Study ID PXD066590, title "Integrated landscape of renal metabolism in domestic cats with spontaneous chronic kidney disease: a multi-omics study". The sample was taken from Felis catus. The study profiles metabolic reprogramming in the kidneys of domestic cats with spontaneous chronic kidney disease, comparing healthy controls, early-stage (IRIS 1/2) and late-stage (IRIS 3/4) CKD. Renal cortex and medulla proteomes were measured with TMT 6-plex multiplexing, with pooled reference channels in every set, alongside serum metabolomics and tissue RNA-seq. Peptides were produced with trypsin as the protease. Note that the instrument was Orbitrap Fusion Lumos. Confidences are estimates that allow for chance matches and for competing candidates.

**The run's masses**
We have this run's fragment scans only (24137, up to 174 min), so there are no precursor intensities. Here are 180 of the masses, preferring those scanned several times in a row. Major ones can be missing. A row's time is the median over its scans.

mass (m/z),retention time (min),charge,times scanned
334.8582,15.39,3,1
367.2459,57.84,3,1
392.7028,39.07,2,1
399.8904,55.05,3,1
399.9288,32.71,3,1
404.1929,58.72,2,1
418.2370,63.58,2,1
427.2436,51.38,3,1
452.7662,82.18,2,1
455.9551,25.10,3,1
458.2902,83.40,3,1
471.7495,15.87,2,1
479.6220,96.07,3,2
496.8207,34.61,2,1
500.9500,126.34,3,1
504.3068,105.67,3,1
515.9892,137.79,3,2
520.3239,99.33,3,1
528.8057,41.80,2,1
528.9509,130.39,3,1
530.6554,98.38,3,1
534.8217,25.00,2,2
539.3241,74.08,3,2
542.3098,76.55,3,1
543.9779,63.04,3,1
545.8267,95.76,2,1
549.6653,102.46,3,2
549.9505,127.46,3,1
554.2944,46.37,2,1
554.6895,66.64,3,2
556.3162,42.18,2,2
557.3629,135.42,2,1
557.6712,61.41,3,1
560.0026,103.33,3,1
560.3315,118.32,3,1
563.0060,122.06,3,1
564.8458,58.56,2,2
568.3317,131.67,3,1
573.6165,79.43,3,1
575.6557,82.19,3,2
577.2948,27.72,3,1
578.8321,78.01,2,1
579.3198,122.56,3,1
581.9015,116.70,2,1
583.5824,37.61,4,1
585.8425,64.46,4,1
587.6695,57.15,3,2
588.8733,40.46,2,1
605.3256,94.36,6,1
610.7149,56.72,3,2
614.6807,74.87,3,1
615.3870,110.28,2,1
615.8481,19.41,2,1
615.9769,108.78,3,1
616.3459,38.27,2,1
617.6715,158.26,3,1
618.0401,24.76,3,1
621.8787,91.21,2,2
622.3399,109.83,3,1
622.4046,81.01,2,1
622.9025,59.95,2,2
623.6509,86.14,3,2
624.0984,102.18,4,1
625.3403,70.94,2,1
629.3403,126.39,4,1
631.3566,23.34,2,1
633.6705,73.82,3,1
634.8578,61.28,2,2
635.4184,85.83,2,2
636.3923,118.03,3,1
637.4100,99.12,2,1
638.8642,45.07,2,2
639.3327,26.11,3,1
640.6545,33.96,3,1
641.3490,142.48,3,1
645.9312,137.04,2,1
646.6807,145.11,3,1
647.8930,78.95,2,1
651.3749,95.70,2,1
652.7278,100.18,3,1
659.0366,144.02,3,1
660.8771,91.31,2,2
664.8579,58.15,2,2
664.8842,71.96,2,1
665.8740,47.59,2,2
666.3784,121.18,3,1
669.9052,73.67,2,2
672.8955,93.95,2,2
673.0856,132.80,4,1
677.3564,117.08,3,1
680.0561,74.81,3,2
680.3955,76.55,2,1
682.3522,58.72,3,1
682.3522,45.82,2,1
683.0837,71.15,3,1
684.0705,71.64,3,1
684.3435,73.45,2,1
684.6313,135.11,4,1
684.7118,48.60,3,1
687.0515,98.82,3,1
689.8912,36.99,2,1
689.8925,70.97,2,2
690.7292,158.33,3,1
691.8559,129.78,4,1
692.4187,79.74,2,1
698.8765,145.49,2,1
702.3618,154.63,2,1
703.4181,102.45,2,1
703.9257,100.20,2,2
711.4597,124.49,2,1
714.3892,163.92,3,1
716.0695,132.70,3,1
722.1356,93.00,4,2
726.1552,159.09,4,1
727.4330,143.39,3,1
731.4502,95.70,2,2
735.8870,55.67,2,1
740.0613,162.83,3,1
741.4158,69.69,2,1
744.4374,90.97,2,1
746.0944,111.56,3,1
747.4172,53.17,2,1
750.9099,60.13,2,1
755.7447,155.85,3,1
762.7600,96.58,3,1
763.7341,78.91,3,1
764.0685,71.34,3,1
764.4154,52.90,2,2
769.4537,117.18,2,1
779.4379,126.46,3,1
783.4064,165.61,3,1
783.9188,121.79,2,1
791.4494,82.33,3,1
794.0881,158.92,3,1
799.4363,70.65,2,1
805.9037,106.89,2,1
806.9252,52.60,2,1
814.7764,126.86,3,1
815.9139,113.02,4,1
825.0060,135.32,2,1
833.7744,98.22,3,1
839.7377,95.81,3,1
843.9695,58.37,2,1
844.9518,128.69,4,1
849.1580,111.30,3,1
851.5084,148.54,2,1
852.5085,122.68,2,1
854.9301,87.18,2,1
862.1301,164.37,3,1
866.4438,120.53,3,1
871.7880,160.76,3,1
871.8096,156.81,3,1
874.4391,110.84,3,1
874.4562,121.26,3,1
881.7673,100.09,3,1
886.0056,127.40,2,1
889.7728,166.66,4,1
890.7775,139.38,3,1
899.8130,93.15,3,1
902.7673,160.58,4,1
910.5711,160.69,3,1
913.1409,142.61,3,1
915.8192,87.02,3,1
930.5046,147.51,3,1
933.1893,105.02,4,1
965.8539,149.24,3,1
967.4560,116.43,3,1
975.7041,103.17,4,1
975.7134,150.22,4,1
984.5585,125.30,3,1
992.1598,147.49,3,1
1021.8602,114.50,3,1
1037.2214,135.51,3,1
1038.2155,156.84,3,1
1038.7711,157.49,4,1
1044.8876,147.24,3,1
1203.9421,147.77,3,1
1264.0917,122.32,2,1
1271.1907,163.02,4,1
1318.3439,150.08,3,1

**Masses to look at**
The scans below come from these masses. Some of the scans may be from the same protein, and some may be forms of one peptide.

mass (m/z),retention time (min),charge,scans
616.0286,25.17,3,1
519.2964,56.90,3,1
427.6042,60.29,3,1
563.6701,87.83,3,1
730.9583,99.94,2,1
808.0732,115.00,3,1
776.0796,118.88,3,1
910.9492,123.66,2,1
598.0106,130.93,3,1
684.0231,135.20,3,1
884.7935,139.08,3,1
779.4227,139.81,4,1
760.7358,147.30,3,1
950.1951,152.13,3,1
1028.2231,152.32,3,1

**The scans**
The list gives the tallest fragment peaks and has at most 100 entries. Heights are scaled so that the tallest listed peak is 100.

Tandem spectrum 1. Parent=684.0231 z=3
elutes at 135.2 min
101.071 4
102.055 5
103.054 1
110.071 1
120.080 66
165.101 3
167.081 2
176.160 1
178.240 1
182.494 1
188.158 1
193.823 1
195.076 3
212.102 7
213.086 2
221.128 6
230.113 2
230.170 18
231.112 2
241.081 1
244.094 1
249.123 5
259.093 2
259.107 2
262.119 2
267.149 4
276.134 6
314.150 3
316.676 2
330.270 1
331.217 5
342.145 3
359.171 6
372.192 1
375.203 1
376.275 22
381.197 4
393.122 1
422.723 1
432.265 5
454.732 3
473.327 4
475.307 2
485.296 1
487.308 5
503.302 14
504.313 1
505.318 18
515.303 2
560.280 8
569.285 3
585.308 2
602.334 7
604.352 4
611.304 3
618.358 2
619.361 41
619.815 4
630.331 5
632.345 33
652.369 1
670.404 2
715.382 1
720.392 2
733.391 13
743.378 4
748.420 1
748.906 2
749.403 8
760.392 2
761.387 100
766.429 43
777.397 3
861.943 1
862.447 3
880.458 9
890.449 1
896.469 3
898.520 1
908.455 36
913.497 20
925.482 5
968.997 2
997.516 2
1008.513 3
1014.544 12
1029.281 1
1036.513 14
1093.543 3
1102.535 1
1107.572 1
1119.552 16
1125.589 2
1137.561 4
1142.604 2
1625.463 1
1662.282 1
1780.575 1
Likeliest peptide: (tmt)-TTAEEFQTFFNEK(tmt) (99%)
Fragment ions:
376.28: y1
505.32: y2
619.36: y3
766.43: y4
913.50: y5
1014.54: y6
1142.60: y7
331.22: b1
432.27: b2
503.30: b3
632.35: b4
761.39: b5
908.46: b6
1036.51: b7
1137.56: b8
487.31: y2-H2O
602.33: y3-NH3
748.42: y4-H2O
749.40: y4-NH3
375.20: y4-NH3^2+
896.47: y5-NH3
997.52: y6-NH3
485.30: b3-H2O
743.38: b5-H2O
890.45: b6-H2O
1119.55: b8-H2O
475.31: a3
604.35: a4
733.39: a5
880.46: a6
1008.51: a7
212.10: internal-QT-H2O
221.13: internal-TF-CO
230.11: internal-QT
231.11: internal-TF-H2O
241.08: internal-EE-H2O
244.09: internal-NE
249.12: internal-TF
259.09: internal-EE
262.12: internal-FN
276.13: internal-FQ
101.07: immonium Q
102.06: immonium E
120.08: immonium F
230.17: intact tag

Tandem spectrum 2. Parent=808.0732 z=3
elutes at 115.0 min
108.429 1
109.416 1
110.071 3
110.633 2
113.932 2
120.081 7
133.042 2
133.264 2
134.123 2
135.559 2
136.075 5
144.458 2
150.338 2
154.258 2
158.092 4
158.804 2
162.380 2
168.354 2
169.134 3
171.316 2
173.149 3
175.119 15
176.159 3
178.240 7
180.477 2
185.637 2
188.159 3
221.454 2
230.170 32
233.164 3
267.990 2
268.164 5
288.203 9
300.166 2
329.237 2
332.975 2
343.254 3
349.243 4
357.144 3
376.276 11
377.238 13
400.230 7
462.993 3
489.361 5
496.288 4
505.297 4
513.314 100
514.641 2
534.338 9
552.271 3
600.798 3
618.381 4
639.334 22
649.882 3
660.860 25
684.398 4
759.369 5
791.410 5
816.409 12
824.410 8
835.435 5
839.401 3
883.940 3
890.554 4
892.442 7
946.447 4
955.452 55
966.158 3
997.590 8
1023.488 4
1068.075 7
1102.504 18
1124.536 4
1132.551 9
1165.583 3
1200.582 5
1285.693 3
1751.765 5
Likeliest peptide: (tmt)-FFDANYDGK(tmt)DYDPVAAR (90%)
Fragment ions:
175.12: y1
513.31: y5
791.41: y7
660.86: y10^2+
892.44: y14^2+
1023.49: y16^2+
377.24: b1
639.33: b3
824.41: b5
1102.50: b7
816.41: b10^2+
955.45: b12^2+
158.09: y1-NH3
300.17: y3-NH3
496.29: y5-NH3
946.45: b12-H2O^2+
349.24: a1
268.16: internal-PVA
120.08: immonium F
136.08: immonium Y
230.17: intact tag

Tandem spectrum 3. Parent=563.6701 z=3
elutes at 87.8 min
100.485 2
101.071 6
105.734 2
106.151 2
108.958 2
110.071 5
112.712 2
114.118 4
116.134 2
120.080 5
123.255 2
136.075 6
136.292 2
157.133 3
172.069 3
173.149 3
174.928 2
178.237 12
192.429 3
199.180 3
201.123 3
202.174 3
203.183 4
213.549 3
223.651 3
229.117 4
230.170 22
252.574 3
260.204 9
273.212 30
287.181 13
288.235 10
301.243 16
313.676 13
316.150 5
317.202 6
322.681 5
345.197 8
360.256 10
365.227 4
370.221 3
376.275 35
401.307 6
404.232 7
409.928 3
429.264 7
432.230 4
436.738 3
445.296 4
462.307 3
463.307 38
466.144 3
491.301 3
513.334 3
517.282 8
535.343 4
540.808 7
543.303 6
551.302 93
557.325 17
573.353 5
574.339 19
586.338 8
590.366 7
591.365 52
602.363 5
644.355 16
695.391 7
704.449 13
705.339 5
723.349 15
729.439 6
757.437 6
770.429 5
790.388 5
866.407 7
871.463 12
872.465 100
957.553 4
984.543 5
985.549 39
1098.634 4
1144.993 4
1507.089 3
Likeliest peptide: (tmt)-AQQSLDLIQSK(tmt) (99%)
Fragment ions:
376.28: y1
463.31: y2
591.37: y3
704.45: y4
429.26: b2
557.33: b3
644.36: b4
757.44: b5
872.47: b6
985.55: b7
1098.63: b8
445.30: y2-H2O
573.35: y3-H2O
574.34: y3-NH3
287.18: y3-H2O^2+
273.21: a1
729.44: a5
957.55: a7
201.12: internal-SL
229.12: internal-LD
316.15: internal-SLD
101.07: immonium Q
230.17: intact tag

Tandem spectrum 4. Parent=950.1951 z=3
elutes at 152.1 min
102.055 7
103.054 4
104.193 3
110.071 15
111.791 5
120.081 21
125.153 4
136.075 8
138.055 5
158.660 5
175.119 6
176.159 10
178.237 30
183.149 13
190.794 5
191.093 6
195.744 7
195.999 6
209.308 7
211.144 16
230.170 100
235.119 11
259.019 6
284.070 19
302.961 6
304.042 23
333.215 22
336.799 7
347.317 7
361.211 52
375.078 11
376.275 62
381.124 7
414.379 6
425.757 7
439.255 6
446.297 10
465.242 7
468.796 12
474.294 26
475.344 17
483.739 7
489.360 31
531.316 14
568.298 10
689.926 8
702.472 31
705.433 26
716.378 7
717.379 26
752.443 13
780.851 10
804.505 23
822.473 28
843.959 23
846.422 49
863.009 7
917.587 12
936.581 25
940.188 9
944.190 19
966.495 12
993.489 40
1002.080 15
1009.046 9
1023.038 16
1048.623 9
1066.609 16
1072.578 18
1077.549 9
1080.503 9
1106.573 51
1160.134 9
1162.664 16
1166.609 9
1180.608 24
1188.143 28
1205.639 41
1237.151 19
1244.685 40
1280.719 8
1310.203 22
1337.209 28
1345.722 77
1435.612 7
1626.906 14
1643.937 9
Likeliest peptide: (tmt)-MLGGEEFLVPLRDNMLVSELK(tmt) (99%)
Fragment ions:
376.28: y1
489.36: y2
705.43: y4
804.51: y5
917.59: y6
1048.62: y7
1162.66: y8
1643.94: y12
822.47: y12^2+
1002.08: y15^2+
1066.61: y16^2+
1188.14: y19^2+
1244.69: y20^2+
361.21: b1
474.29: b2
531.32: b3
717.38: b5
846.42: b6
993.49: b7
1106.57: b8
1205.64: b9
843.96: b13^2+
966.50: b15^2+
1023.04: b16^2+
1072.58: b17^2+
1180.61: b19^2+
1237.15: b20^2+
1626.91: y12-NH3
863.01: y13-H2O^2+
333.22: a1
446.30: a2
944.19: parent-H2O^3+
183.15: internal-PL-CO
211.14: internal-PL
102.06: immonium E
120.08: immonium F
230.17: intact tag

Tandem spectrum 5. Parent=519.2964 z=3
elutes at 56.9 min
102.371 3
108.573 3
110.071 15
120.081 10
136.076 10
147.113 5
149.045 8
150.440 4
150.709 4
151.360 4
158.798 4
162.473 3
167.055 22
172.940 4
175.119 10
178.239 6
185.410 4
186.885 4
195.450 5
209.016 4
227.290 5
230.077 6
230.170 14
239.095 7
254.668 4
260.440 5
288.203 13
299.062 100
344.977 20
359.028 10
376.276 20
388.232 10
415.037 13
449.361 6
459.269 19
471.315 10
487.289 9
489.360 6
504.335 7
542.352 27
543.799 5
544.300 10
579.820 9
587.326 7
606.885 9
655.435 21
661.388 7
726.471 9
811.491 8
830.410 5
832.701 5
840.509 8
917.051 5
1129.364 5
Likeliest peptide: (tmt)-LQALANEQAAAAR (99%)
Fragment ions:
175.12: y1
388.23: y4
459.27: y5
587.33: y6
830.41: y8
471.32: b2
542.35: b3
655.44: b4
726.47: b5
840.51: b6
230.17: intact tag

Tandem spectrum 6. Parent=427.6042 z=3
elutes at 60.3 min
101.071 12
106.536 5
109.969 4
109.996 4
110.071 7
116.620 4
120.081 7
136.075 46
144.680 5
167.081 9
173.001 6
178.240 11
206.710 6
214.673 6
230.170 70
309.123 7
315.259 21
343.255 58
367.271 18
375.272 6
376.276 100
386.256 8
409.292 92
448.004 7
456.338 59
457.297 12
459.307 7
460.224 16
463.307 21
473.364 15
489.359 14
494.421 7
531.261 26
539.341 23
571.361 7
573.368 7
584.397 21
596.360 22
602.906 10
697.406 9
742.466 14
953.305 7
Likeliest peptide: (tmt)-LIQTGYK(tmt) (99%)
Fragment ions:
376.28: y1
539.34: y2
596.36: y3
697.41: y4
343.26: b1
456.34: b2
584.40: b3
742.47: b5
315.26: a1
101.07: immonium Q
136.08: immonium Y
230.17: intact tag

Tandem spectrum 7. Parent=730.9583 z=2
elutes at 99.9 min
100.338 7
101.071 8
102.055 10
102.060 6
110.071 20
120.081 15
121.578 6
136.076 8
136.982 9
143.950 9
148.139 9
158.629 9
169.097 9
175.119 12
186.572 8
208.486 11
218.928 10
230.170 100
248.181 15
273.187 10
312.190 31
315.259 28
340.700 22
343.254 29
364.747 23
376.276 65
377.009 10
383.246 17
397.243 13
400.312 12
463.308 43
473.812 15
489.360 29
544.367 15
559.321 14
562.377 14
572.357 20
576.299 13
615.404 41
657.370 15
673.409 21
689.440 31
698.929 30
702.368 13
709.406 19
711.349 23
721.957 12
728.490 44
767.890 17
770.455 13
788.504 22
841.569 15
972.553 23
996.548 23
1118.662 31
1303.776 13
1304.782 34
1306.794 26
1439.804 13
Likeliest peptide: (tmt)-LTQTVAELK(tmt) (99%)
Fragment ions:
376.28: y1
489.36: y2
689.44: y4
788.50: y5
1118.66: y8
343.25: b1
572.36: b3
673.41: b4
972.55: b7
315.26: a1
544.37: a3
721.96: parent-H2O^2+
101.07: immonium Q
102.06: immonium E
230.17: intact tag

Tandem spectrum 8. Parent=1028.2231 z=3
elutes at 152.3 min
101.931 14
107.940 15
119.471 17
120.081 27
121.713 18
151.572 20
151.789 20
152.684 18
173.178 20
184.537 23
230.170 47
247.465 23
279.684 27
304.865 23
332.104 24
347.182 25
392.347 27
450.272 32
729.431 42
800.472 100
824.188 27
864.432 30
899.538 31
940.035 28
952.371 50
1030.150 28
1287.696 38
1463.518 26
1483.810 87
Likeliest peptide: (tmt)-LSDALAVEDEQVVPVPLNVVETSSSVR via the M+1 peak (60%)
Fragment ions:
864.43: y8
1287.70: y12
1483.81: y14
729.43: b5
800.47: b6
899.54: b7
230.17: intact tag

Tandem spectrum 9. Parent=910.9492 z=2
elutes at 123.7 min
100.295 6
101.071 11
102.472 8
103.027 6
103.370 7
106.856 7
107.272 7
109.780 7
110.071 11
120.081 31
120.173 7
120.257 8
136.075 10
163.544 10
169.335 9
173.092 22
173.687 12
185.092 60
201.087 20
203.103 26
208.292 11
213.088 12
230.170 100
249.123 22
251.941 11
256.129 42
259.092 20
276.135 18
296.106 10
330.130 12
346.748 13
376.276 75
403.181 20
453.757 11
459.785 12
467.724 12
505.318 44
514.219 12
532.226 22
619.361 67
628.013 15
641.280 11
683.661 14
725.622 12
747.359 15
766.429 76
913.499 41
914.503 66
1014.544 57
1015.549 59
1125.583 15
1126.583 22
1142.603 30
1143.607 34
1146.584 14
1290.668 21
Compared with scan 1, the neutral mass is about 229.16 Da lighter. Shared peaks include scan 1's y1, y2, y3, y4, y5, y6 and y7. Shifted by that mass: scan 1's b2 to 203.10, b4 to 403.18, b5 to 532.23.
Likeliest peptide: TTAEEFQTFFNEK(tmt) (99%)
Fragment ions:
376.28: y1
505.32: y2
619.36: y3
766.43: y4
913.50: y5
1014.54: y6
1142.60: y7
203.10: b2
403.18: b4
532.23: b5
1125.58: y7-NH3
185.09: b2-H2O
256.13: b3-H2O
514.22: b5-H2O
173.09: internal-TA
201.09: internal-AE
249.12: internal-TF
259.09: internal-EE
276.14: internal-FQ
330.13: internal-AEE
101.07: immonium Q
120.08: immonium F
230.17: intact tag
1015.55: y6 13C
1143.61: y7 13C

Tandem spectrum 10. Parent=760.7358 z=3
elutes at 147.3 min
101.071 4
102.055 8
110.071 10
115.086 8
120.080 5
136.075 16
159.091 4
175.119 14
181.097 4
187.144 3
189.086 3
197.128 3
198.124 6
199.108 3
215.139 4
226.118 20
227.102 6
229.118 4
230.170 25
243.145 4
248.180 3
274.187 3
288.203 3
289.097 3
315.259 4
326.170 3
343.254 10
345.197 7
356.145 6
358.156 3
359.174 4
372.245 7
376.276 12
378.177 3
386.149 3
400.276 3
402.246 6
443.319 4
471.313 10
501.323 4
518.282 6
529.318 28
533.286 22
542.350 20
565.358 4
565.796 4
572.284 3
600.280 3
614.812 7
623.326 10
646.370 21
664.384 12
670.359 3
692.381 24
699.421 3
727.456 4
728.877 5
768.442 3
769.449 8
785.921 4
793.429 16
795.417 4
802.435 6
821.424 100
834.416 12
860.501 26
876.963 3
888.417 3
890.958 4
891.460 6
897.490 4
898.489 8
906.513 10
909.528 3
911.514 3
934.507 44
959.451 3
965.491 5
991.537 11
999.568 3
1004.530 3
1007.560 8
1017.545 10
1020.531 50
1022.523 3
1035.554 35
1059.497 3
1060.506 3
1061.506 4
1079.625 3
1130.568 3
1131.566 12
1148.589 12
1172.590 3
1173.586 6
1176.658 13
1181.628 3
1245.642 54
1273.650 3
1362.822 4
Likeliest peptide: (tmt)-LGEYELTPQC(cam)TLIMNLR (99%)
Fragment ions:
175.12: y1
288.20: y2
402.25: y3
533.29: y4
646.37: y5
860.50: y7
1020.53: y8
1148.59: y9
1245.64: y10
623.33: y10^2+
343.25: b1
400.28: b2
529.32: b3
692.38: b4
821.42: b5
934.51: b6
1035.55: b7
1131.57: y9-NH3
565.80: y9-H2O^2+
614.81: y10-NH3^2+
1017.55: b7-H2O
315.26: a1
501.32: a3
664.38: a4
793.43: a5
906.51: a6
1007.56: a7
181.10: internal-TP-H2O
187.14: internal-LT-CO
197.13: internal-LT-H2O
198.12: internal-PQ-CO
199.11: internal-TP
215.14: internal-LT
226.12: internal-PQ
289.10: internal-QC(cam)
359.17: internal-IMN
386.15: internal-PQC(cam)
600.28: internal-PQC(cam)TL
101.07: immonium Q
102.06: immonium E
136.08: immonium Y
230.17: intact tag

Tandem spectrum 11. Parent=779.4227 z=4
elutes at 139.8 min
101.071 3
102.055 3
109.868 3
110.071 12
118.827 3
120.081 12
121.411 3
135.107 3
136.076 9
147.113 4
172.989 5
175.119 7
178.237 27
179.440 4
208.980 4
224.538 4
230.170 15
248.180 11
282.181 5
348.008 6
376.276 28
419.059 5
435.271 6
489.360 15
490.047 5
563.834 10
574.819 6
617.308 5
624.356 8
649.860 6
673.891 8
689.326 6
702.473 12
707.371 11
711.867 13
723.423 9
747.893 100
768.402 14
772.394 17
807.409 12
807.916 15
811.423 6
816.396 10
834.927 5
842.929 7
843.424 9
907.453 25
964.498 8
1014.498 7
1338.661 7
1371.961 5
Likeliest peptide: (tmt)-K(tmt)NPGVGN(deam)GDDEAAELMQQVNVLK(tmt) (80%); or (tmt)-K(tmt)N(deam)PGVGNGDDEAAELMQQVNVLK(tmt) (10%)
Too few site-determining ions to place the modification firmly.
Fragment ions for the leading candidate:
376.28: y1
489.36: y2
702.47: y4
563.83: b7^2+
649.86: b9^2+
707.37: b10^2+
807.41: b12^2+
842.93: b13^2+
907.45: b14^2+
101.07: immonium Q
102.06: immonium E
230.17: intact tag
807.92: b12^2+ 13C
843.42: b13^2+ 13C

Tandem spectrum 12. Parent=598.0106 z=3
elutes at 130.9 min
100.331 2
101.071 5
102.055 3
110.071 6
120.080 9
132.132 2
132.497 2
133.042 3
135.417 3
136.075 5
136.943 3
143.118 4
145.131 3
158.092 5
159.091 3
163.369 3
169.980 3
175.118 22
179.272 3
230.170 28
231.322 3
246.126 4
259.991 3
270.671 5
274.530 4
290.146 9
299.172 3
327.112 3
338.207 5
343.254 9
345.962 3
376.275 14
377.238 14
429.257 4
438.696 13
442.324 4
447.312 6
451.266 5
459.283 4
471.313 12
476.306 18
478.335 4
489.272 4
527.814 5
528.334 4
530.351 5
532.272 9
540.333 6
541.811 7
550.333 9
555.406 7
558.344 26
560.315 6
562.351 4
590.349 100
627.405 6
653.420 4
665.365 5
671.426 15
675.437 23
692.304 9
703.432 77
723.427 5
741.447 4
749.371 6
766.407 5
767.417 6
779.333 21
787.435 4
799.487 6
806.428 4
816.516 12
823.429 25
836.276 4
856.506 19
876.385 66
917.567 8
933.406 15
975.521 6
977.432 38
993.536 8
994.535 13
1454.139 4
Likeliest peptide: (tmt)-LQSLQGIGTDVYLR (99%)
Fragment ions:
175.12: y1
451.27: y3
550.33: y4
665.37: y5
766.41: y6
823.43: y7
993.54: y9
343.25: b1
471.31: b2
558.34: b3
671.43: b4
799.49: b5
856.51: b6
158.09: y1-NH3
975.52: y9-H2O
540.33: b3-H2O
653.42: b4-H2O
530.35: a3
299.17: internal-LQG
101.07: immonium Q
136.08: immonium Y
230.17: intact tag

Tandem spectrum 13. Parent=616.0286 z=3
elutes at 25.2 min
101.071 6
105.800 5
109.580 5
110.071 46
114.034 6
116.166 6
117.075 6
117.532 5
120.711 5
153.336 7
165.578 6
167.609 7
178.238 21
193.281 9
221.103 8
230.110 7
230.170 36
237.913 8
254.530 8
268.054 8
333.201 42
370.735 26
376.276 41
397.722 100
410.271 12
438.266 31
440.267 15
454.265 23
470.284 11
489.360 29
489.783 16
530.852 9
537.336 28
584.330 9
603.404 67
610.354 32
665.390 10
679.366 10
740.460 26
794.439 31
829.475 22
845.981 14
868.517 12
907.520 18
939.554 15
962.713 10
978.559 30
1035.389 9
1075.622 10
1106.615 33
Likeliest peptide: (tmt)-AHVQEIAQHNLK(tmt) (99%)
Fragment ions:
376.28: y1
489.36: y2
603.40: y3
740.46: y4
370.74: y4^2+
868.52: y5
939.55: y6
470.28: y6^2+
438.27: b2
537.34: b3
665.39: b4
333.20: b4^2+
794.44: b5
397.72: b5^2+
907.52: b6
454.27: b6^2+
978.56: b7
489.78: b7^2+
1106.62: b8
679.37: b10^2+
410.27: a2
610.35: parent-NH3^3+
101.07: immonium Q
110.07: immonium H
230.17: intact tag

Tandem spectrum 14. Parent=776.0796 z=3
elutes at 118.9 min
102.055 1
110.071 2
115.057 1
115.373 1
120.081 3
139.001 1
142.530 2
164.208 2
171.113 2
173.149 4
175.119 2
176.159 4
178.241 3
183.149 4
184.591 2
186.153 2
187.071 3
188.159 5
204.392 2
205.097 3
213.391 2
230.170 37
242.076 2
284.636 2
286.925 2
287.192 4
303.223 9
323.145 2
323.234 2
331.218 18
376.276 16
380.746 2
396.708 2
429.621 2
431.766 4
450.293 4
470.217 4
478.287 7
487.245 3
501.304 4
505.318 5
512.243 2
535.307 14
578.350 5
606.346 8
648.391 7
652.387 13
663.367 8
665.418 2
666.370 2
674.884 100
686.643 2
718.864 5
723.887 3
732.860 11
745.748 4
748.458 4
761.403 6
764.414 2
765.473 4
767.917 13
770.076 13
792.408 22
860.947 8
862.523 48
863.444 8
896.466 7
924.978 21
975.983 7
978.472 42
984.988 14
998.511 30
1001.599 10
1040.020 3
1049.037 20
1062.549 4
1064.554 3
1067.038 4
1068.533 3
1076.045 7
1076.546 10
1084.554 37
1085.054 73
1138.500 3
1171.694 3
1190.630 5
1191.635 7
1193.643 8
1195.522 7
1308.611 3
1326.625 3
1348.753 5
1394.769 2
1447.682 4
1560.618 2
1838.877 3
Likeliest peptide: (tmt)-TFGAGEADC(cam)GLRPLFEK(tmt) (99%)
Fragment ions:
376.28: y1
505.32: y2
652.39: y3
765.47: y4
862.52: y5
431.77: y5^2+
1348.75: y9
674.88: y9^2+
767.92: y11^2+
860.95: y13^2+
896.47: y14^2+
924.98: y15^2+
998.51: y16^2+
331.22: b1
478.29: b2
535.31: b3
606.35: b4
663.37: b5
792.41: b6
863.44: b7
978.47: b8
1138.50: b9
1195.52: b10
1308.61: b11
732.86: b12^2+
975.98: b16^2+
1001.60: y6-NH3
501.30: y6-NH3^2+
1171.69: y8-NH3
666.37: y9-NH3^2+
723.89: y10-NH3^2+
1447.68: b12-NH3
303.22: a1
450.29: a2
578.35: a4
764.41: a6
770.08: parent-H2O^3+
171.11: internal-GL
187.07: internal-GE
205.10: internal-FG
487.25: internal-C(cam)GLR
102.06: immonium E
120.08: immonium F
230.17: intact tag

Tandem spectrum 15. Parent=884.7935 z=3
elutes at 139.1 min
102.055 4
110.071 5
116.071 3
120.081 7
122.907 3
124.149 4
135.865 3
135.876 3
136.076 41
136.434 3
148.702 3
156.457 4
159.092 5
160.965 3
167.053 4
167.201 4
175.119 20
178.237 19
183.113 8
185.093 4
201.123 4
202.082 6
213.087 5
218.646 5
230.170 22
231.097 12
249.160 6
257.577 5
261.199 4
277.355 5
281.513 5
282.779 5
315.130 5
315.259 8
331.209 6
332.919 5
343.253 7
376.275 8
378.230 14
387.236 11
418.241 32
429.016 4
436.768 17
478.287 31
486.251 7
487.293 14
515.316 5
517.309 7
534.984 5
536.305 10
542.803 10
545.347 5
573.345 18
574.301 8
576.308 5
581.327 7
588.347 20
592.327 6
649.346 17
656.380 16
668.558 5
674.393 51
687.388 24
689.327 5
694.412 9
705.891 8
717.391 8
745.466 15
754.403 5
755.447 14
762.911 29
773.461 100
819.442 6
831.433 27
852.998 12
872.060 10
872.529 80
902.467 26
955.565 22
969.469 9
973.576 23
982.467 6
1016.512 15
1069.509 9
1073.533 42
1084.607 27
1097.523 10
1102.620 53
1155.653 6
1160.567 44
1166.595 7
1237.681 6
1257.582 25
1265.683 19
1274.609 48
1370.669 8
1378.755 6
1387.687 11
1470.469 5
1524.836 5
Likeliest peptide: (tmt)-LTETVVTEYLNSGNANEAVSGVR (99%)
Fragment ions:
175.12: y1
331.21: y3
418.24: y4
517.31: y5
588.35: y6
717.39: y7
831.43: y8
902.47: y9
1016.51: y10
1073.53: y11
1160.57: y12
1274.61: y13
1387.69: y14
343.25: b1
573.35: b3
674.39: b4
773.46: b5
872.53: b6
973.58: b7
1102.62: b8
1265.68: b9
1378.76: b10
1257.58: y13-NH3
1370.67: y14-NH3
656.38: b4-H2O
755.45: b5-H2O
955.57: b7-H2O
1084.61: b8-H2O
315.26: a1
545.35: a3
745.47: a5
1237.68: a9
183.11: internal-TV-H2O
201.12: internal-TV
202.08: internal-NS
213.09: internal-TE-H2O
231.10: internal-TE
315.13: internal-ANE
102.06: immonium E
136.08: immonium Y
230.17: intact tag

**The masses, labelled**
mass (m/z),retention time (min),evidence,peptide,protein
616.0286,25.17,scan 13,(tmt)-AHVQEIAQHNLK(tmt),KTN1
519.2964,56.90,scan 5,(tmt)-LQALANEQAAAAR,KTN1
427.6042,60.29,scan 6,(tmt)-LIQTGYK(tmt),Prothrombin (A0ABI7XSQ2)
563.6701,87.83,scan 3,(tmt)-AQQSLDLIQSK(tmt),KTN1
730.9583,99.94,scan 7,(tmt)-LTQTVAELK(tmt),ISG15
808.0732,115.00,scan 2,(tmt)-FFDANYDGK(tmt)DYDPVAAR,MAPRE1
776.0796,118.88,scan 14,(tmt)-TFGAGEADC(cam)GLRPLFEK(tmt),Prothrombin (A0ABI7XSQ2)
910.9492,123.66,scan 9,TTAEEFQTFFNEK(tmt),Prothrombin (A0ABI7XSQ2)
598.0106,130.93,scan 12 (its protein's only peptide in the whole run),(tmt)-LQSLQGIGTDVYLR,BCKDK (rests on one peptide)
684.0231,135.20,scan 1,(tmt)-TTAEEFQTFFNEK(tmt),Prothrombin (A0ABI7XSQ2)
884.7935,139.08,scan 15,(tmt)-LTETVVTEYLNSGNANEAVSGVR,EIF4G2
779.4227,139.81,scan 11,(tmt)-K(tmt)NPGVGN(deam)GDDEAAELMQQVNVLK(tmt) (site uncertain),MAPRE1
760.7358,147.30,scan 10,(tmt)-LGEYELTPQC(cam)TLIMNLR,ISG15
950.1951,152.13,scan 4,(tmt)-MLGGEEFLVPLRDNMLVSELK(tmt),ISG15
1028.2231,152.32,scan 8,(tmt)-LSDALAVEDEQVVPVPLNVVETSSSVR via the M+1 peak (uncertain),"KTN1, if the peptide is right"

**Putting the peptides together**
- Scans 1, 6, 9 and 14: 3 peptides of Prothrombin (F2, A0ABI7XSQ2). These scans cover residues 315-344 and 492-498 of its 622 residues.
- Scans 2 and 11: 2 peptides of End-binding protein 1 (MAPRE1, A0ABI7ZAR0). These scans cover residues 114-130 and 182-204 of its 294 residues.
- Scans 3, 5 and 13: 3 peptides of Ribosome receptor lysine/proline rich domain-containing protein (KTN1, A0ABI7YP03). These scans cover residues 654-666, 886-897 and 1263-1273 of its 1330 residues. Scan 8 may belong here too.
- Scans 4, 7 and 10: 3 peptides of Ubiquitin-like protein ISG15 (ISG15, B3IX46). These scans cover residues 9-29, 100-108 and 137-153 of its 157 residues.